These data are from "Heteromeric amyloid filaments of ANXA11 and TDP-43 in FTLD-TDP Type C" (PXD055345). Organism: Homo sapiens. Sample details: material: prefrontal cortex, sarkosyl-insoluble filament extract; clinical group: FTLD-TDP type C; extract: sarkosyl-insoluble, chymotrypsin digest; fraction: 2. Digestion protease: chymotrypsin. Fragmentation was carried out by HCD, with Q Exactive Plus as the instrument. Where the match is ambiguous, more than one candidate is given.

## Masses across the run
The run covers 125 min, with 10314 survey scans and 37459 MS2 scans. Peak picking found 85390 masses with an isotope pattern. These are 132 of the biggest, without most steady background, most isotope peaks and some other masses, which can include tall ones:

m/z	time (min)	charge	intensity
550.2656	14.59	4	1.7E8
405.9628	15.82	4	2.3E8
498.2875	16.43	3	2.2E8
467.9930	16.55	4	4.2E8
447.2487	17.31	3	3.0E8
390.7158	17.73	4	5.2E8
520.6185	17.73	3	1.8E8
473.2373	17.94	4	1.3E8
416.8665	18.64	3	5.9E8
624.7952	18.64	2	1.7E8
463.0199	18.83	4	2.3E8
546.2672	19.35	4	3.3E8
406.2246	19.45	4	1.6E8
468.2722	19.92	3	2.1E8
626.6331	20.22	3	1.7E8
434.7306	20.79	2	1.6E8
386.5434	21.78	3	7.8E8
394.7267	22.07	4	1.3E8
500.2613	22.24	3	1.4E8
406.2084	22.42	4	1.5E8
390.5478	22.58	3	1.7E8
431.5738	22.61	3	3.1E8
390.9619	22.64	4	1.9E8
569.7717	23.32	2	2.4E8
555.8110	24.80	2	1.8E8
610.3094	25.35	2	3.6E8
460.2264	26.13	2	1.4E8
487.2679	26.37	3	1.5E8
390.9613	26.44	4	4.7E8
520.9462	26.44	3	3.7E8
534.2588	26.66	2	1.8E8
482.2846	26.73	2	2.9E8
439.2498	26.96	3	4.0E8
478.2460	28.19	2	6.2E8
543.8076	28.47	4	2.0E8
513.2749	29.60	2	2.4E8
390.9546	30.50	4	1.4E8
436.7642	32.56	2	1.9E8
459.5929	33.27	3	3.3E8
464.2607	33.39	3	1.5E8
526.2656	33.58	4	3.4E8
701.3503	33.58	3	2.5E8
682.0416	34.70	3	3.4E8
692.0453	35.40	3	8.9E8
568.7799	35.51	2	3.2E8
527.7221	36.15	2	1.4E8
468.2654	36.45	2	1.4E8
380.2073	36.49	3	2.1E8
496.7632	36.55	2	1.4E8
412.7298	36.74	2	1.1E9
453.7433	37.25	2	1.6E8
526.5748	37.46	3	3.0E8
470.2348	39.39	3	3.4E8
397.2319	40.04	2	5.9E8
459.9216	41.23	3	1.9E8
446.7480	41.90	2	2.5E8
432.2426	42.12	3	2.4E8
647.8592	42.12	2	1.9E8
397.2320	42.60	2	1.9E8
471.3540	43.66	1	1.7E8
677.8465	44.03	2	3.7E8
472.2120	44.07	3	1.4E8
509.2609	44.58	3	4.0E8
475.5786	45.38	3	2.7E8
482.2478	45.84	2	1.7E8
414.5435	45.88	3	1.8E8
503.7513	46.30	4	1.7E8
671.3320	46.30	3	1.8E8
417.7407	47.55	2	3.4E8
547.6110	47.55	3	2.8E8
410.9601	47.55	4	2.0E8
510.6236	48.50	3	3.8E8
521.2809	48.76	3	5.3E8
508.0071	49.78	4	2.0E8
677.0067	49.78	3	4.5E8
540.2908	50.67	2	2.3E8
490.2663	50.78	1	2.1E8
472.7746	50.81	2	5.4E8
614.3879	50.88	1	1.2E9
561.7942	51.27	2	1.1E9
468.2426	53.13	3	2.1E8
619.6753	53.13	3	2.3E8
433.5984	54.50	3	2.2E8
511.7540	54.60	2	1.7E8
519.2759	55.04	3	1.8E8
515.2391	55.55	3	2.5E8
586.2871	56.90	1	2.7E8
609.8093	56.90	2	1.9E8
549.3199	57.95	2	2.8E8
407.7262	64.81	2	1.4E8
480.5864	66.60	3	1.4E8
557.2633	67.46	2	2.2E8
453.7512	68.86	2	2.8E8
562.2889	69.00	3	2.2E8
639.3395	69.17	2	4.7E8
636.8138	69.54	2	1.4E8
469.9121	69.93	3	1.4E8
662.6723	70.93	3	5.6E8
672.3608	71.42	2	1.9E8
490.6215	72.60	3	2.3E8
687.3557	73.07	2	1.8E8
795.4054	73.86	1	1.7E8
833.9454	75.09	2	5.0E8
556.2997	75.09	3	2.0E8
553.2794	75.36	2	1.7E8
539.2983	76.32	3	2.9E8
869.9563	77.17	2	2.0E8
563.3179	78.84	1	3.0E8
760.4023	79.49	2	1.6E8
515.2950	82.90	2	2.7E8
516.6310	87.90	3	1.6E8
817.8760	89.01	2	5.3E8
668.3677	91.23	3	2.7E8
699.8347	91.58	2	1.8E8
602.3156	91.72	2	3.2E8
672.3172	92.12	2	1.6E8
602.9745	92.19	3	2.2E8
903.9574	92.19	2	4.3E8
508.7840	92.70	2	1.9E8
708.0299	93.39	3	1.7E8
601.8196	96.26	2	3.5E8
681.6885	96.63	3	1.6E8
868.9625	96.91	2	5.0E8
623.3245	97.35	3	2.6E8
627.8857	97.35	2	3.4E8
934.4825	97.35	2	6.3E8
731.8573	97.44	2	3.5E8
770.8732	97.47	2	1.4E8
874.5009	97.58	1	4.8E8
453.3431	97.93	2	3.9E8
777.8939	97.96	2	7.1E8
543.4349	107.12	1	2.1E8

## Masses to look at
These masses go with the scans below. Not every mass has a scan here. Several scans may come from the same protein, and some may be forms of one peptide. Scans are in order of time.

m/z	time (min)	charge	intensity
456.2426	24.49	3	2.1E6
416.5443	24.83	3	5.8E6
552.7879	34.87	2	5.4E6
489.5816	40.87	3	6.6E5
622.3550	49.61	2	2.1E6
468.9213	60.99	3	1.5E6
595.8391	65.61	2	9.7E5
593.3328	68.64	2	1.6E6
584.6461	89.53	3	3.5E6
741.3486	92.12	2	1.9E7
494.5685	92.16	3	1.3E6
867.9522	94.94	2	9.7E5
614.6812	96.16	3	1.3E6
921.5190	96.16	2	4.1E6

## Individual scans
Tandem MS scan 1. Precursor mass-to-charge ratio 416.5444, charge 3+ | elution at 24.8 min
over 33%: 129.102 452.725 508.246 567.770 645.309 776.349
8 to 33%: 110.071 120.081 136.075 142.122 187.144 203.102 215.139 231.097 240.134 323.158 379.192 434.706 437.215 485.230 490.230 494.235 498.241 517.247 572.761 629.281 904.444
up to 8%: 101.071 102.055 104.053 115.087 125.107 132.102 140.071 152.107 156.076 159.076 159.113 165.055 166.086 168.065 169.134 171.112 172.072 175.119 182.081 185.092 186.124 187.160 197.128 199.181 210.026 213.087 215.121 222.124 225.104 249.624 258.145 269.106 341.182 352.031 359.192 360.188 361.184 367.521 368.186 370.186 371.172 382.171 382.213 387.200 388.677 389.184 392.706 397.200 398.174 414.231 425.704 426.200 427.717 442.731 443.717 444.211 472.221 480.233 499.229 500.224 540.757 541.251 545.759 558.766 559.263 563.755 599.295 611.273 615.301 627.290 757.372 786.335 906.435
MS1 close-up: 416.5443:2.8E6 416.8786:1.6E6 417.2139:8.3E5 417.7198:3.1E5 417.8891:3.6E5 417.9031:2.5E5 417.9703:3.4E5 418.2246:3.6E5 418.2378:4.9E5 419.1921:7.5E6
Shortlist: {"LTEKMHARDF": "near certain, 99%"}
Annotated peaks: 166.086 [y1+], 437.215 [y3+], 508.246 [y4+], 645.309 [y5+], 323.158 [y5++], 776.349 [y6+], 388.677 [y6++], 904.444 [y7+], 452.725 [y7++], 517.247 [y8++], 567.770 [y9++], 215.139 [b2+], 443.717 [y7-H2O++], 444.211 [y7-NH3++], 558.766 [y9-H2O++], 559.263 [y9-NH3++], 197.128 [b2-H2O+], 397.200 [b7-H2O++], 187.144 [a2+], 203.102 [TE-CO internal], 213.087 [TE-H2O internal], 231.097 [TE internal], 240.134 [EK-H2O internal], 258.145 [EK internal], 269.106 [MH internal], 341.182 [TEK-H2O internal], 359.192 [TEK internal], 371.172 [EKM-H2O internal], 389.184 [EKM internal], 480.233 [HARD internal], 490.230 [TEKM internal], 102.055 [imm E], 104.053 [imm M], 110.071 [imm H], 120.081 [imm F]

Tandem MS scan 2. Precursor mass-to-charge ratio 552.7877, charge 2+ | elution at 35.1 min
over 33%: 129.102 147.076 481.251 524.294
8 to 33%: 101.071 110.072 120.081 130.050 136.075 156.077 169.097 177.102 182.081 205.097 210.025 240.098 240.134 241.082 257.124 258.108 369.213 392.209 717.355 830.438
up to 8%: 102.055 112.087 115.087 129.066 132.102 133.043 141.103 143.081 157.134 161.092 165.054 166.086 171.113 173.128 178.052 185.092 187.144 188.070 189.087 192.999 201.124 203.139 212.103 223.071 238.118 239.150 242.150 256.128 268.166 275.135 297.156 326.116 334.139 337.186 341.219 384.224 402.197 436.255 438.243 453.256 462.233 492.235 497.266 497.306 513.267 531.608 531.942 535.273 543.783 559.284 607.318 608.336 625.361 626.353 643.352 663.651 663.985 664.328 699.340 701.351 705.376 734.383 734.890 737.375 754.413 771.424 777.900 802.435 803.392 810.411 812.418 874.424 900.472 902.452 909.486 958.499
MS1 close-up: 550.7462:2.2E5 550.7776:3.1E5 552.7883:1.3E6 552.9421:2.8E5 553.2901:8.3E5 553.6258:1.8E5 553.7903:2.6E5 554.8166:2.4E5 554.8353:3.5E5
Shortlist: {"GFEKPSAIQQ": "near certain, 99%"}
Annotated peaks: 147.076 [y1+], 275.135 [y2+], 771.424 [y7+], 900.472 [y8+], 205.097 [b2+], 334.139 [b3+], 462.233 [b4+], 559.284 [b5+], 717.355 [b7+], 830.438 [b8+], 958.499 [b9+], 129.066 [y1-H2O+], 130.050 [y1-NH3+], 257.124 [y2-H2O+], 258.108 [y2-NH3+], 754.413 [y7-NH3+], 699.340 [b7-H2O+], 812.418 [b8-H2O+], 177.102 [a2+], 543.783 [prec-H2O++], 238.118 [PSA-H2O internal], 256.128 [PSA internal], 369.213 [PSAI internal], 384.224 [KPSA internal], 101.071 [imm Q], 102.055 [imm E], 120.081 [imm F]

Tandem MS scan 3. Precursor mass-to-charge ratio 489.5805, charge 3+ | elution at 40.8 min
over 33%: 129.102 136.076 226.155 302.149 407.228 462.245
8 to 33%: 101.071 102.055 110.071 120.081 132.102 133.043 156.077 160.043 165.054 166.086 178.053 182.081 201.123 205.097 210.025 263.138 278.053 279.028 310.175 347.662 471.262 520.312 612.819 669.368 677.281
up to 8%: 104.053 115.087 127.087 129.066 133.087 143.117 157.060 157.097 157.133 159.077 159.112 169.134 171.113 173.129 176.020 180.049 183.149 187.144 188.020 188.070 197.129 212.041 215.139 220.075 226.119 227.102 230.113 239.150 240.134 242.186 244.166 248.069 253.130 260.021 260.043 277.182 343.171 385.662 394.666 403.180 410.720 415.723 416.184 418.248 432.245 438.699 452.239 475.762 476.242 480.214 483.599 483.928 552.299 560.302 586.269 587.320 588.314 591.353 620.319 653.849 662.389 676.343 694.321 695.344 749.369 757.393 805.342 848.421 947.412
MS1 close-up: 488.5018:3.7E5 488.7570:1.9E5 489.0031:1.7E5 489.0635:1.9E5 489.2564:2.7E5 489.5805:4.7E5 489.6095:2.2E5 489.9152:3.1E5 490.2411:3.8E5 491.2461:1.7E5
Shortlist: {"C[Carbamidomethyl]SVKDSQAALPKY": "near certain, 99%"}
Annotated peaks: 182.081 [y1+], 310.175 [y2+], 407.228 [y3+], 520.312 [y4+], 591.353 [y5+], 662.389 [y6+], 653.849 [y12++], 248.069 [b2+], 677.281 [b6+], 805.342 [b7+], 403.180 [b7++], 438.699 [b8++], 947.412 [b9+], 552.299 [y10-NH3++], 394.666 [b7-NH3++], 133.043 [a1+], 220.075 [a2+], 101.071 [imm Q], 136.076 [imm Y]

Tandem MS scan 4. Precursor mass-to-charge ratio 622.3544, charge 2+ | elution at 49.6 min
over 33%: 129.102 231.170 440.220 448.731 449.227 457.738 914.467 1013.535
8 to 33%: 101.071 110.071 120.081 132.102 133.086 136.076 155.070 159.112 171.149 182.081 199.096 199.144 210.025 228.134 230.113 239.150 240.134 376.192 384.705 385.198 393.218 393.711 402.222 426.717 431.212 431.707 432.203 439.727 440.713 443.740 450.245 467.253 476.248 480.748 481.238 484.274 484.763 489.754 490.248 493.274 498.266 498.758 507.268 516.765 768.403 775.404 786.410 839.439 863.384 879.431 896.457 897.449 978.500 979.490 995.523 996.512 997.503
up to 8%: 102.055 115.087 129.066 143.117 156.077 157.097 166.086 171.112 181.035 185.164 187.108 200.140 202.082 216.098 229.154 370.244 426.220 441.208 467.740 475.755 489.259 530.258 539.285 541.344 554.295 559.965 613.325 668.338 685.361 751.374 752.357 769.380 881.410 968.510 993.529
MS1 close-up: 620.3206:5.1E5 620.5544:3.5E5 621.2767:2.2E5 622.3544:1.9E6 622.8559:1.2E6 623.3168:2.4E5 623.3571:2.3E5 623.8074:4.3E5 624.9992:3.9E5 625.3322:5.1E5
Shortlist: {"QKLNSNTQVVL": "near certain, 98%"}
Annotated peaks: 132.102 [y1+], 231.170 [y2+], 370.244 [b3+], 685.361 [b6+], 786.410 [b7+], 393.711 [b7++], 914.467 [b8+], 457.738 [b8++], 1013.535 [b9+], 507.268 [b9++], 239.150 [b2-H2O+], 240.134 [b2-NH3+], 554.295 [b5-NH3+], 668.338 [b6-NH3+], 768.403 [b7-H2O+], 769.380 [b7-NH3+], 384.705 [b7-H2O++], 385.198 [b7-NH3++], 896.457 [b8-H2O+], 897.449 [b8-NH3+], 448.731 [b8-H2O++], 449.227 [b8-NH3++], 995.523 [b9-H2O+], 996.512 [b9-NH3+], 498.266 [b9-H2O++], 498.758 [b9-NH3++], 101.071 [a1+], 171.149 [VV-CO internal], 199.144 [VV internal], 200.140 [LN-CO internal], 202.082 [NS internal], 216.098 [NT internal], 228.134 [LN internal], 230.113 [TQ internal]

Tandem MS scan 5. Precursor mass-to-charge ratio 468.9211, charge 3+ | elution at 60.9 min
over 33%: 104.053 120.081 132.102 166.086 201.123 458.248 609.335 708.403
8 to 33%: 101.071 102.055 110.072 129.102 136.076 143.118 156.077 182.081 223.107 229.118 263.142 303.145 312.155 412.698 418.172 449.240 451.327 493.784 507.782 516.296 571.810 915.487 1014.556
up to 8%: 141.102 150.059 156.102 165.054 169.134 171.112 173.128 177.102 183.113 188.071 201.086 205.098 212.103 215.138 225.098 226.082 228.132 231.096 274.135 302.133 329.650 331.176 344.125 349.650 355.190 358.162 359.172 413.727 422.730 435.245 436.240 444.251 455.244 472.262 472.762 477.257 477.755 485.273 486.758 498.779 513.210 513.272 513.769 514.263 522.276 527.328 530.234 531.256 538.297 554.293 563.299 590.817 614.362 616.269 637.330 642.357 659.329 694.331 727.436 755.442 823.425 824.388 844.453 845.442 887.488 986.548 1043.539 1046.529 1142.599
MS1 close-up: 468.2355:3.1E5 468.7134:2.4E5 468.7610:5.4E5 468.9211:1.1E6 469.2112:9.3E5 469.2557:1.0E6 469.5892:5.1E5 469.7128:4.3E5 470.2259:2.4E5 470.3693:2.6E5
Shortlist: {"KRTVETEAVQML": "near certain, 99%"}
Annotated peaks: 132.102 [y1+], 263.142 [y2+], 614.362 [b5+], 844.453 [b7+], 422.730 [b7++], 915.487 [b8+], 458.248 [b8++], 1014.556 [b9+], 507.782 [b9++], 571.810 [b10++], 637.330 [b11++], 413.727 [b7-H2O++], 449.240 [b8-H2O++], 498.779 [b9-H2O++], 563.299 [b10-NH3++], 887.488 [a8+], 302.133 [TEA internal], 359.172 [VQM internal], 101.071 [imm Q], 102.055 [imm E], 104.053 [imm M]

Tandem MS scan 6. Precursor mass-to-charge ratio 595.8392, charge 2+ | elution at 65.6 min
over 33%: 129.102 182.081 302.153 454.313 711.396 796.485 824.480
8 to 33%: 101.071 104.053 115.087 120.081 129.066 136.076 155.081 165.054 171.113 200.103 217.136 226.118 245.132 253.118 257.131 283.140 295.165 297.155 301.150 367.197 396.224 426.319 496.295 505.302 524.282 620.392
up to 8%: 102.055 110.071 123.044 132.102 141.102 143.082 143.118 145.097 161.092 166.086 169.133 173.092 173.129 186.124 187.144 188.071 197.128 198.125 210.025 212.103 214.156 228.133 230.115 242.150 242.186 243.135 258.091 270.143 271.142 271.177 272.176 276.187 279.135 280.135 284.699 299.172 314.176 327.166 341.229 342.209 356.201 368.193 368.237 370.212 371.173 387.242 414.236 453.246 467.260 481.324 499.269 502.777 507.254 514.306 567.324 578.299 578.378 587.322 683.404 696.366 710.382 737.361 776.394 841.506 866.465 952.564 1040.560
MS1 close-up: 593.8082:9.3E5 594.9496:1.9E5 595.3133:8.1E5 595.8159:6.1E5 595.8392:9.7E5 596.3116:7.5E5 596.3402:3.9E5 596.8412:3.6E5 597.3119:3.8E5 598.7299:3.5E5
Shortlist: {"RAILPC[Carbamidomethyl]IKGY": "toss-up, 50%", "RAIIPC[Carbamidomethyl]IKGY": "toss-up, 50%"}
The I/L forms fit the peaks equally well.
Annotated peaks for the leading candidate: 182.081 [y1+], 367.197 [y3+], 737.361 [y6+], 341.229 [b3+], 454.313 [b4+], 276.187 [b5++], 711.396 [b6+], 356.201 [b6++], 824.480 [b7+], 505.302 [b9++], 496.295 [b9-H2O++], 426.319 [a4+], 683.404 [a6+], 796.485 [a7+], 587.322 [prec-NH3++], 371.173 [LPC[Carbamidomethyl] internal], 499.269 [PC[Carbamidomethyl]IK internal], 136.076 [imm Y]

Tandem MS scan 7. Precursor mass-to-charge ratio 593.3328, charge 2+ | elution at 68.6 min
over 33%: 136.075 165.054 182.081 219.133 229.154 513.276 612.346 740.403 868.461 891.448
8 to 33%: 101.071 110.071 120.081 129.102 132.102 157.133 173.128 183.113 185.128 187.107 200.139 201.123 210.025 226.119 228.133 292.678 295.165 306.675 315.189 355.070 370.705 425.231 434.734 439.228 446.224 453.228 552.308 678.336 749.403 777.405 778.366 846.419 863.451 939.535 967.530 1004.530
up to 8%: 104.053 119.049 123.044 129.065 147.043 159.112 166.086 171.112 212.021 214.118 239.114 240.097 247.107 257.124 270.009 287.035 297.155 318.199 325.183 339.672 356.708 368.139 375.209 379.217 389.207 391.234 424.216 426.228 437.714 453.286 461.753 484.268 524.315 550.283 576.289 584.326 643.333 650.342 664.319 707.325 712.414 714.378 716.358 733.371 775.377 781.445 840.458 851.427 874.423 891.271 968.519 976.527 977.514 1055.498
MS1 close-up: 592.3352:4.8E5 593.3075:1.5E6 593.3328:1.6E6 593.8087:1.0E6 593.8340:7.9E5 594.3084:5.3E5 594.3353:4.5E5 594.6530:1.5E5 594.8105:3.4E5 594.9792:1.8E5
Shortlist: {"ARGIDVQQVSL": "very likely, 95%"}
Annotated peaks: 132.102 [y1+], 219.133 [y2+], 318.199 [y3+], 513.276 [b5+], 612.346 [b6+], 306.675 [b6++], 740.403 [b7+], 370.705 [b7++], 868.461 [b8+], 434.734 [b8++], 967.530 [b9+], 484.268 [b9++], 201.123 [y2-H2O+], 851.427 [b8-NH3+], 939.535 [a9+], 584.326 [prec-H2O++], 101.071 [imm Q]

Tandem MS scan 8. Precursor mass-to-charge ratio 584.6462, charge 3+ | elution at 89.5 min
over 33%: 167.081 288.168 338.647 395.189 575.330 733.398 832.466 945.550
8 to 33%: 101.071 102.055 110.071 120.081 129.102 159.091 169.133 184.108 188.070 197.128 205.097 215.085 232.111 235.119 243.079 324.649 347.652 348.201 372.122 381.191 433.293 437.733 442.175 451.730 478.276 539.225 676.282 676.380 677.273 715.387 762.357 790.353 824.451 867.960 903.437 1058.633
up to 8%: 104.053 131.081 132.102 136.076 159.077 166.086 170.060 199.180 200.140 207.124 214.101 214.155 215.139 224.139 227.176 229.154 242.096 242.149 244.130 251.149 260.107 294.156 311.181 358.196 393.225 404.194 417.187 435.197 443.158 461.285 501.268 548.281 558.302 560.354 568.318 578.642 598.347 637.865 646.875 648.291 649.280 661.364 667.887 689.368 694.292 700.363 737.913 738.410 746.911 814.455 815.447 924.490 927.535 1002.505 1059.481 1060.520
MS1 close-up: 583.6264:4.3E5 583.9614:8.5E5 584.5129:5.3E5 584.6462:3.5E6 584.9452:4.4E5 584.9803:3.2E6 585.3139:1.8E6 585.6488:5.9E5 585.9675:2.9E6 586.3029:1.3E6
Shortlist: {"QMEAPHIIVGTPGRVF": "near certain, 99%"}
Annotated peaks: 166.086 [y1+], 478.276 [y4+], 575.330 [y5+], 288.168 [y5++], 676.380 [y6+], 733.398 [y7+], 832.466 [y8+], 945.550 [y9+], 1058.633 [y10+], 598.347 [y11++], 646.875 [y12++], 746.911 [y14++], 260.107 [b2+], 694.292 [b6+], 347.652 [b6++], 404.194 [b7++], 558.302 [y5-NH3+], 715.387 [y7-H2O+], 358.196 [y7-H2O++], 814.455 [y8-H2O+], 815.447 [y8-NH3+], 927.535 [y9-H2O+], 637.865 [y12-H2O++], 737.913 [y14-H2O++], 242.096 [b2-H2O+], 243.079 [b2-NH3+], 372.122 [b3-NH3+], 442.175 [b4-H2O+], 443.158 [b4-NH3+], 539.225 [b5-H2O+], 676.282 [b6-H2O+], 677.273 [b6-NH3+], 338.647 [b6-H2O++], 790.353 [b7-NH3+], 395.189 [b7-H2O++], 903.437 [b8-NH3+], 451.730 [b8-H2O++], 1002.505 [b9-NH3+], 501.268 [b9-H2O++], 101.071 [a1+], 232.111 [a2+], 578.642 [prec-H2O+++], 131.081 [GT-CO internal], 159.077 [GT internal], 199.180 [II-CO internal], 207.124 [PH-CO internal], 227.176 [II internal], 235.119 [PH internal], 251.149 [HI internal], 311.181 [PGR internal], 348.201 [PHI internal], 435.197 [EAPH internal], 461.285 [PHII internal], 560.354 [PHIIV internal], 102.055 [imm E], 104.053 [imm M], 110.071 [imm H], 120.081 [imm F], 738.410 [y14-H2O++ 13C]

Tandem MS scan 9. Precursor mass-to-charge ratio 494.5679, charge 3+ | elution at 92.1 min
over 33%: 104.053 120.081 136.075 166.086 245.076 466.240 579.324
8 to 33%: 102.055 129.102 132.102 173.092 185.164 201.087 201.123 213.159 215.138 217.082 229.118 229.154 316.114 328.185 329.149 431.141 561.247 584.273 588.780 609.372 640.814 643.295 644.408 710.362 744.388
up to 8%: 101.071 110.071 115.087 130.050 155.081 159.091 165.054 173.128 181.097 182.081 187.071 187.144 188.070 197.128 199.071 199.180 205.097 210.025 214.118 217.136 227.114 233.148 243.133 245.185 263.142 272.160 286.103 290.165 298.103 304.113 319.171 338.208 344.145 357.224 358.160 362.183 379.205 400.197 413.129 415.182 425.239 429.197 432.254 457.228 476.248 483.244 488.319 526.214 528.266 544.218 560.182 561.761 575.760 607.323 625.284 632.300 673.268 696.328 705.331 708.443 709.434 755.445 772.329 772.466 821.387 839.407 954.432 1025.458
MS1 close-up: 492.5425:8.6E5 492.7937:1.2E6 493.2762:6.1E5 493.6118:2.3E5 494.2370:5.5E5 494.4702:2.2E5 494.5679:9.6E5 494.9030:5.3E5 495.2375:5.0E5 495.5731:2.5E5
Shortlist: {"VLDEADEMLSRGF": "near certain, 99%"}
Annotated peaks: 166.086 [y1+], 379.205 [y3+], 466.240 [y4+], 579.324 [y5+], 290.165 [y5++], 710.362 [y6+], 839.407 [y7+], 954.432 [y8+], 213.159 [b2+], 328.185 [b3+], 457.228 [b4+], 528.266 [b5+], 643.295 [b6+], 772.329 [b7+], 205.097 [y2-H2O+], 362.183 [y3-NH3+], 625.284 [b6-H2O+], 185.164 [a2+], 173.092 [EA-CO internal], 173.128 [LS-CO internal], 187.071 [AD internal], 201.087 [EA internal], 201.123 [LS internal], 217.082 [DE-CO internal], 229.118 [LD internal], 245.076 [DE internal], 298.103 [DEA-H2O internal], 316.114 [DEA internal], 357.224 [LSR internal], 358.160 [LDE internal], 429.197 [LDEA internal], 431.141 [DEAD internal], 102.055 [imm E], 104.053 [imm M], 120.081 [imm F]

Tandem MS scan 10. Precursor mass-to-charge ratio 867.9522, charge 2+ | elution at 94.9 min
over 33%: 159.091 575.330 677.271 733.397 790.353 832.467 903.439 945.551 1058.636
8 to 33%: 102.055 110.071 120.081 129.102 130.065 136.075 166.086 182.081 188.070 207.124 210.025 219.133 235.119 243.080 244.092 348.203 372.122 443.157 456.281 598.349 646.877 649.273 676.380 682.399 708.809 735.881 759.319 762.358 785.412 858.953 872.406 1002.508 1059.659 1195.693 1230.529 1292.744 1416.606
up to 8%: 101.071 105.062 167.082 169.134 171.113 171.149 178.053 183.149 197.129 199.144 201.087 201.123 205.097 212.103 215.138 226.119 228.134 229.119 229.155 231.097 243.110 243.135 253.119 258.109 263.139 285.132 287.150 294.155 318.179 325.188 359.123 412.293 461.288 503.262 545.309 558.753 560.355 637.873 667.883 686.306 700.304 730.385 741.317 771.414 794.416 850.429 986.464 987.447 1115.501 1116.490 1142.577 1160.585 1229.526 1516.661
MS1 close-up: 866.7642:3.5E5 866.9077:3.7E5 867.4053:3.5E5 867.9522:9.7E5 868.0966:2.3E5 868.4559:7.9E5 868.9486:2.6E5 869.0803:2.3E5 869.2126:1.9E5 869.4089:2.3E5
Against scan 8, the neutral mass is about 17.03 Da lighter. Recurring here: scan 8's y5+, y6+, y7+, y8+, y9+, y10+, y11++ and y12++. Shifted by that mass: scan 8's b2+ to 243.080, b6+ to 677.271.
Shortlist: {"[Gln->pyro-Glu]-QMEAPHIIVGTPGRVF": "near certain, 99%"}
Annotated peaks: 166.086 [y1+], 575.330 [y5+], 676.380 [y6+], 733.397 [y7+], 832.467 [y8+], 945.551 [y9+], 1058.636 [y10+], 1195.693 [y11+], 598.349 [y11++], 1292.744 [y12+], 646.877 [y12++], 682.399 [y13++], 243.080 [b2+], 372.122 [b3+], 443.157 [b4+], 677.271 [b6+], 790.353 [b7+], 903.439 [b8+], 1002.508 [b9+], 1160.585 [b11+], 735.881 [b14++], 785.412 [b15++], 637.873 [y12-H2O++], 1142.577 [b11-H2O+], 649.273 [a6+], 762.358 [a7+], 858.953 [prec-H2O++], 201.087 [EA internal], 207.124 [PH-CO internal], 235.119 [PH internal], 348.203 [PHI internal], 461.288 [PHII internal], 560.355 [PHIIV internal], 101.071 [imm Q], 102.055 [imm E], 110.071 [imm H], 120.081 [imm F]

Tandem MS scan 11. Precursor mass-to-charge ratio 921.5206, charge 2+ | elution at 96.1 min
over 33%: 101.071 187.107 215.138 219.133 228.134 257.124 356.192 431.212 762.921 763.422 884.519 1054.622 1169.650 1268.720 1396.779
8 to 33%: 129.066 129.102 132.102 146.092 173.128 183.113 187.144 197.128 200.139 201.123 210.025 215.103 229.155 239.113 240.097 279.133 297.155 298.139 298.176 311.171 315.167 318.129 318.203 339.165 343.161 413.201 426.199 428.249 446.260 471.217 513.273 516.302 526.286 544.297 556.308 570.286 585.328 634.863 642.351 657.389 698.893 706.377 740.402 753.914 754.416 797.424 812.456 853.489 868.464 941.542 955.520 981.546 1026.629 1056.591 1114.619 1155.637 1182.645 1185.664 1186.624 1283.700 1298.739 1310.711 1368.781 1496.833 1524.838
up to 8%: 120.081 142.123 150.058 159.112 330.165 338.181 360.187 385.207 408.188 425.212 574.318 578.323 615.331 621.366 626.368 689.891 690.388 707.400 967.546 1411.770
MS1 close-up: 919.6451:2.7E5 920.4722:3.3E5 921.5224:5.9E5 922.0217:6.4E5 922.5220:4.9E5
Relative to scan 7, the neutral mass is about 656.38 Da heavier. The peaks in common include scan 7's y1+, y2+ and y3+. Shifted by that mass, divided by the ion's charge: that scan's b5+ to 1169.650 (b11+ here), b6+ to 1268.720 (b12+ here), b6++ to 634.863 (b12++ here), b7+ to 1396.779 (b13+ here), b7++ to 698.893 (b13++ here).
Shortlist: {"ITTDLLARGIDVQQVSL": "near certain, 99%"}
Annotated peaks: 132.102 [y1+], 219.133 [y2+], 318.203 [y3+], 446.260 [y4+], 574.318 [y5+], 1114.619 [y10+], 1185.664 [y11+], 1298.739 [y12+], 215.138 [b2+], 431.212 [b4+], 544.297 [b5+], 884.519 [b8+], 941.542 [b9+], 1054.622 [b10+], 1169.650 [b11+], 585.328 [b11++], 1268.720 [b12+], 634.863 [b12++], 1396.779 [b13+], 698.893 [b13++], 1524.838 [b14+], 762.921 [b14++], 812.456 [b15++], 201.123 [y2-H2O+], 428.249 [y4-H2O+], 556.308 [y5-H2O+], 197.128 [b2-H2O+], 298.176 [b3-H2O+], 413.201 [b4-H2O+], 526.286 [b5-H2O+], 689.891 [b13-H2O++], 753.914 [b14-H2O++], 187.144 [a2+], 516.302 [a5+], 1026.629 [a10+], 1368.781 [a13+], 1496.833 [a14+], 159.112 [VS-CO internal], 187.107 [VS internal], 200.139 [VQ-CO internal], 215.103 [DV internal], 228.134 [VQ internal], 257.124 [QQ internal], 297.155 [QVS-H2O internal], 315.167 [QVS internal], 318.129 [TTD internal], 330.165 [TDL internal], 343.161 [DVQ internal], 356.192 [VQQ internal], 385.207 [GIDV internal], 471.217 [DVQQ internal], 101.071 [imm Q], 690.388 [b13-H2O++ 13C], 754.416 [b14-H2O++ 13C], 763.422 [b14++ 13C]

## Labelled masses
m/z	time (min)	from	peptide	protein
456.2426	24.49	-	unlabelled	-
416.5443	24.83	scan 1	LTEKMHARDF	EIF4A1 (or a close relative)
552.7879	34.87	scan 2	GFEKPSAIQQ	EIF4A1 (or a close relative)
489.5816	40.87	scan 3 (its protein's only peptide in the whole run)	C[Carbamidomethyl]SVKDSQAALPKY	DBN1 (rests on one peptide)
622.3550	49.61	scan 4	QKLNSNTQVVL	EIF4A1
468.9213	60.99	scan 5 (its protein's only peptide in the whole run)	KRTVETEAVQML	PPP2R5D (rests on one peptide)
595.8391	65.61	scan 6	RAILPC[Carbamidomethyl]IKGY (I or L uncertain)	EIF4A1 (or a close relative)
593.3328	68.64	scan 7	ARGIDVQQVSL	EIF4A1 (or a close relative)
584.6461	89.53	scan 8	QMEAPHIIVGTPGRVF	EIF4A1
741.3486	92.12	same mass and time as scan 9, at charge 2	VLDEADEMLSRGF	EIF4A1 (or a close relative)
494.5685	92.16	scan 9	VLDEADEMLSRGF	EIF4A1 (or a close relative)
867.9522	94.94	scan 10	[Gln->pyro-Glu]-QMEAPHIIVGTPGRVF	EIF4A1
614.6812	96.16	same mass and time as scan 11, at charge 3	ITTDLLARGIDVQQVSL	EIF4A1 (or a close relative)
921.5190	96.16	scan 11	ITTDLLARGIDVQQVSL	EIF4A1 (or a close relative)

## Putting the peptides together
- Scans 1, 2, 4, 6, 7, 8, 9, 10 and 11: 8 peptides of Eukaryotic initiation factor 4A-I (EIF4A1, P60842). These scans cover residues 51-70, 148-163, 180-192, 201-211, 288-297 and 327-343 of its 406 residues. 6 of the peptides could also come from a close relative.